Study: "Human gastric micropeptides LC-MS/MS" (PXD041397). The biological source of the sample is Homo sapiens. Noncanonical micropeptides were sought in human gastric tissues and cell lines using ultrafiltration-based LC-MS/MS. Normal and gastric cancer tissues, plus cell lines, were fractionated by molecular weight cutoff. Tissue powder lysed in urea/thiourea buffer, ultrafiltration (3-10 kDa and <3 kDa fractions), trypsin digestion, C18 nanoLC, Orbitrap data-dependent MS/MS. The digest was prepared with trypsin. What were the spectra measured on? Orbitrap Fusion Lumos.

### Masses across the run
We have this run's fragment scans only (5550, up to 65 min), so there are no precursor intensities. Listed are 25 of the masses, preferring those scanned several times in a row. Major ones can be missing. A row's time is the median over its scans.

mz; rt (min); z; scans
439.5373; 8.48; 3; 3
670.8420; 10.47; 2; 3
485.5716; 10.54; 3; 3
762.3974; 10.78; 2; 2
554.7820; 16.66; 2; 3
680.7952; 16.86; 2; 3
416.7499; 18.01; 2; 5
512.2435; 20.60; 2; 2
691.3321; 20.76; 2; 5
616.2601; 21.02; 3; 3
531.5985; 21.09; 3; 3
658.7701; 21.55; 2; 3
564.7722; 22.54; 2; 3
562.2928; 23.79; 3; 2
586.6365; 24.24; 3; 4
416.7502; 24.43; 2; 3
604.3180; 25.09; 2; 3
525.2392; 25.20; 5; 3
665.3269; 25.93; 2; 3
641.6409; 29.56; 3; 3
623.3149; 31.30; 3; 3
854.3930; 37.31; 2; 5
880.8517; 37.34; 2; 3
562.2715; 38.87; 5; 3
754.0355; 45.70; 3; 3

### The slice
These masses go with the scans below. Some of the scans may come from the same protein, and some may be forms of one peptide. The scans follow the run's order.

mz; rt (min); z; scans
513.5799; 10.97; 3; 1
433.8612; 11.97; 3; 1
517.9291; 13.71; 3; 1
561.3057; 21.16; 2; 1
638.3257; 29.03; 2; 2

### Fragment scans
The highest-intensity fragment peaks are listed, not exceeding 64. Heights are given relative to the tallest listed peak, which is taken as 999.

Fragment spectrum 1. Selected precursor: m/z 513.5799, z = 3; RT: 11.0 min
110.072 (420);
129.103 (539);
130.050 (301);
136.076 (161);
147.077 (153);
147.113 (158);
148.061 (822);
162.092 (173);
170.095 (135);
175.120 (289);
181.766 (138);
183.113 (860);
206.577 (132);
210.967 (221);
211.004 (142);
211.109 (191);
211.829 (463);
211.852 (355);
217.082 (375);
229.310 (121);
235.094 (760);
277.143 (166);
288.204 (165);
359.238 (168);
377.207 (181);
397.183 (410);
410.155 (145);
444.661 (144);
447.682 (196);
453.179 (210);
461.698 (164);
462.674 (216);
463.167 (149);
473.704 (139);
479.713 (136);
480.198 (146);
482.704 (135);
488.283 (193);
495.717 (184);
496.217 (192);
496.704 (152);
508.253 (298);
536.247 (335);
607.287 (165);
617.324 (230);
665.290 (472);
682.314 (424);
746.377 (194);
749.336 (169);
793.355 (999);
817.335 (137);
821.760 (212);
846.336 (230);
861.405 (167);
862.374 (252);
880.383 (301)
Ions assigned:
y1: 175.120
y3: 359.238
y4: 488.283
y5: 617.324
y6: 746.377
y7: 861.405
b5: 607.287
b7: 793.355
b7²⁺: 397.183
b8²⁺: 461.698
b2-NH3: 277.143
immonium H: 110.072
Top hit: HRPSEADEEELAR (prob. 99%)

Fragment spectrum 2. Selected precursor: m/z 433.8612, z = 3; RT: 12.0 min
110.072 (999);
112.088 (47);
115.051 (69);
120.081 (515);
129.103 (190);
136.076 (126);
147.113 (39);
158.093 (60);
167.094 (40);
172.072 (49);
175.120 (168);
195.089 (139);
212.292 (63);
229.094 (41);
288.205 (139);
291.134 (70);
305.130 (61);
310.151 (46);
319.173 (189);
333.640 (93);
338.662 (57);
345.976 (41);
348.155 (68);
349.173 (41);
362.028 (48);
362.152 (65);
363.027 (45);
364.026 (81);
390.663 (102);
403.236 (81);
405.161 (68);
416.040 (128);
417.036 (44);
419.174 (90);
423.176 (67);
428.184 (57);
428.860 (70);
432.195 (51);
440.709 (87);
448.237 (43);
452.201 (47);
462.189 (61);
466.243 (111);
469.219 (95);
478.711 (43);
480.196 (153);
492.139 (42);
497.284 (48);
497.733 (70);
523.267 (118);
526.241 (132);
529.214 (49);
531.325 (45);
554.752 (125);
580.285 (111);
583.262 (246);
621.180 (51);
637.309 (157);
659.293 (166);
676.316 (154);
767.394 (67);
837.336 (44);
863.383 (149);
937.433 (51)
Ions assigned:
y1: 175.120
b2: 115.051
b3: 172.072
b4: 229.094
y1-NH3: 158.093
y7-H2O²⁺: 349.173
parent-NH3³⁺: 428.184
immonium R-NH3: 112.088
Top hit: GGGGGGGGAGEPGGAER (prob. 90%)

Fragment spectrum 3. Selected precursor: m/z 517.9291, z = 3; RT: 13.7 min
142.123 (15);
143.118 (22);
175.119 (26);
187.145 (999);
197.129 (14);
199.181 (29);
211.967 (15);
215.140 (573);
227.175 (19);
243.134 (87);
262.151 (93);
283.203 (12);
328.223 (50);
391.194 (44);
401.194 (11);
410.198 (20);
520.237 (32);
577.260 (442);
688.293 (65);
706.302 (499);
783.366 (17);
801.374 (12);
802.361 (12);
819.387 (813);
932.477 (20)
Ions assigned:
y1: 175.119
y2: 262.151
y3: 391.194
y4: 520.237
y5: 577.260
y6: 706.302
y7: 819.387
y7²⁺: 410.198
y8: 932.477
y6-H2O: 688.293
y7-H2O: 801.374
y7-NH3: 802.361
y7-H2O²⁺: 401.194
int(LL-CO): 199.181
int(LE-CO): 215.140
int(LL): 227.175
int(LE): 243.134
Top hit: ATYRQLLEGEESR (prob. 90%)

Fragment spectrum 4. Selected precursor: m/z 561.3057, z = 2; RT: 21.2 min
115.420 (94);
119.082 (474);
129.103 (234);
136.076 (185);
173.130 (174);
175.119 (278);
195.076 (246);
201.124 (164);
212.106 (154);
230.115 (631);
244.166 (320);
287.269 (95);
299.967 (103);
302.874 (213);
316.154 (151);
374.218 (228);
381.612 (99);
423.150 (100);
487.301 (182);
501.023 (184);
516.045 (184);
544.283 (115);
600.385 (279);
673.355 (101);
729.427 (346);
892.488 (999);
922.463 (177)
Ions assigned:
y1: 175.119
y3: 374.218
y4: 487.301
y5: 600.385
y6: 729.427
y7: 892.488
b2: 230.115
b2-H2O: 212.106
immonium Y: 136.076
Top hit: TQYELIAQR (prob. 95%)

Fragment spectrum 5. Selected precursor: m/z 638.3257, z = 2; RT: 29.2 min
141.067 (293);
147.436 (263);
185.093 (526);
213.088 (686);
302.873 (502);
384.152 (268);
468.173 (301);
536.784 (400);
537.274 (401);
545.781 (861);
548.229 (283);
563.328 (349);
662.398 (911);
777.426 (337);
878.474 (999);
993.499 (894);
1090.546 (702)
Ions assigned: nothing assigned
Top hit: unassigned

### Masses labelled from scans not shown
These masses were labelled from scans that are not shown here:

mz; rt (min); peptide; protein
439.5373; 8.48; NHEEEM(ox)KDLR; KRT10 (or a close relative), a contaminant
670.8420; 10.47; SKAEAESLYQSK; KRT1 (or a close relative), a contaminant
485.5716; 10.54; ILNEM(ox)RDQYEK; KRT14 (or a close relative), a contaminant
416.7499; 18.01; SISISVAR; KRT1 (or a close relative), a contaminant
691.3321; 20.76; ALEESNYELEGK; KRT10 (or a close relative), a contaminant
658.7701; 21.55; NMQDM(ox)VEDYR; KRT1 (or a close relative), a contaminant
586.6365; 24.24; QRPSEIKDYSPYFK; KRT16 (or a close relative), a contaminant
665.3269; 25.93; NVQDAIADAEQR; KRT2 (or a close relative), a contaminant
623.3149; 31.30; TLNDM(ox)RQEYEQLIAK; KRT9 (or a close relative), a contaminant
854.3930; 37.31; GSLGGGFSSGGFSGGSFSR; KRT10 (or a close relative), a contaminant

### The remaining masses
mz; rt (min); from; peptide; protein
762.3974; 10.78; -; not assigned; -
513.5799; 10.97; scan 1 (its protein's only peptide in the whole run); HRPSEADEEELAR; AP3D1 (rests on one peptide)
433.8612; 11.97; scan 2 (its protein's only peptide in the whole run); GGGGGGGGAGEPGGAER; ADCY1 (rests on one peptide)
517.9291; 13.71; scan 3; ATYRQLLEGEESR; KRT77 (or a close relative), a contaminant
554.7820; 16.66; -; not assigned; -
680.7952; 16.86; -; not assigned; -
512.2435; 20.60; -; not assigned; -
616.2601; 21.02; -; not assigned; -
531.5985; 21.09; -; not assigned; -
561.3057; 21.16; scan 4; TQYELIAQR; KRT77 (or a close relative), a contaminant
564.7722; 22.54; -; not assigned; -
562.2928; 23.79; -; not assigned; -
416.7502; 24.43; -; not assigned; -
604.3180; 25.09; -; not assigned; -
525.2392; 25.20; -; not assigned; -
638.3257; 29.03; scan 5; not assigned; -
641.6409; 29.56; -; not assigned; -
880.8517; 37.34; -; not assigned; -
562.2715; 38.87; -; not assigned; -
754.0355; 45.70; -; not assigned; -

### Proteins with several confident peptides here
- Scans 3 and 4: 2 peptides of Keratin, type II cytoskeletal 1b (KRT77, Q7Z794), a common contaminant. These scans cover residues 340-348 and 464-476 of its 578 residues.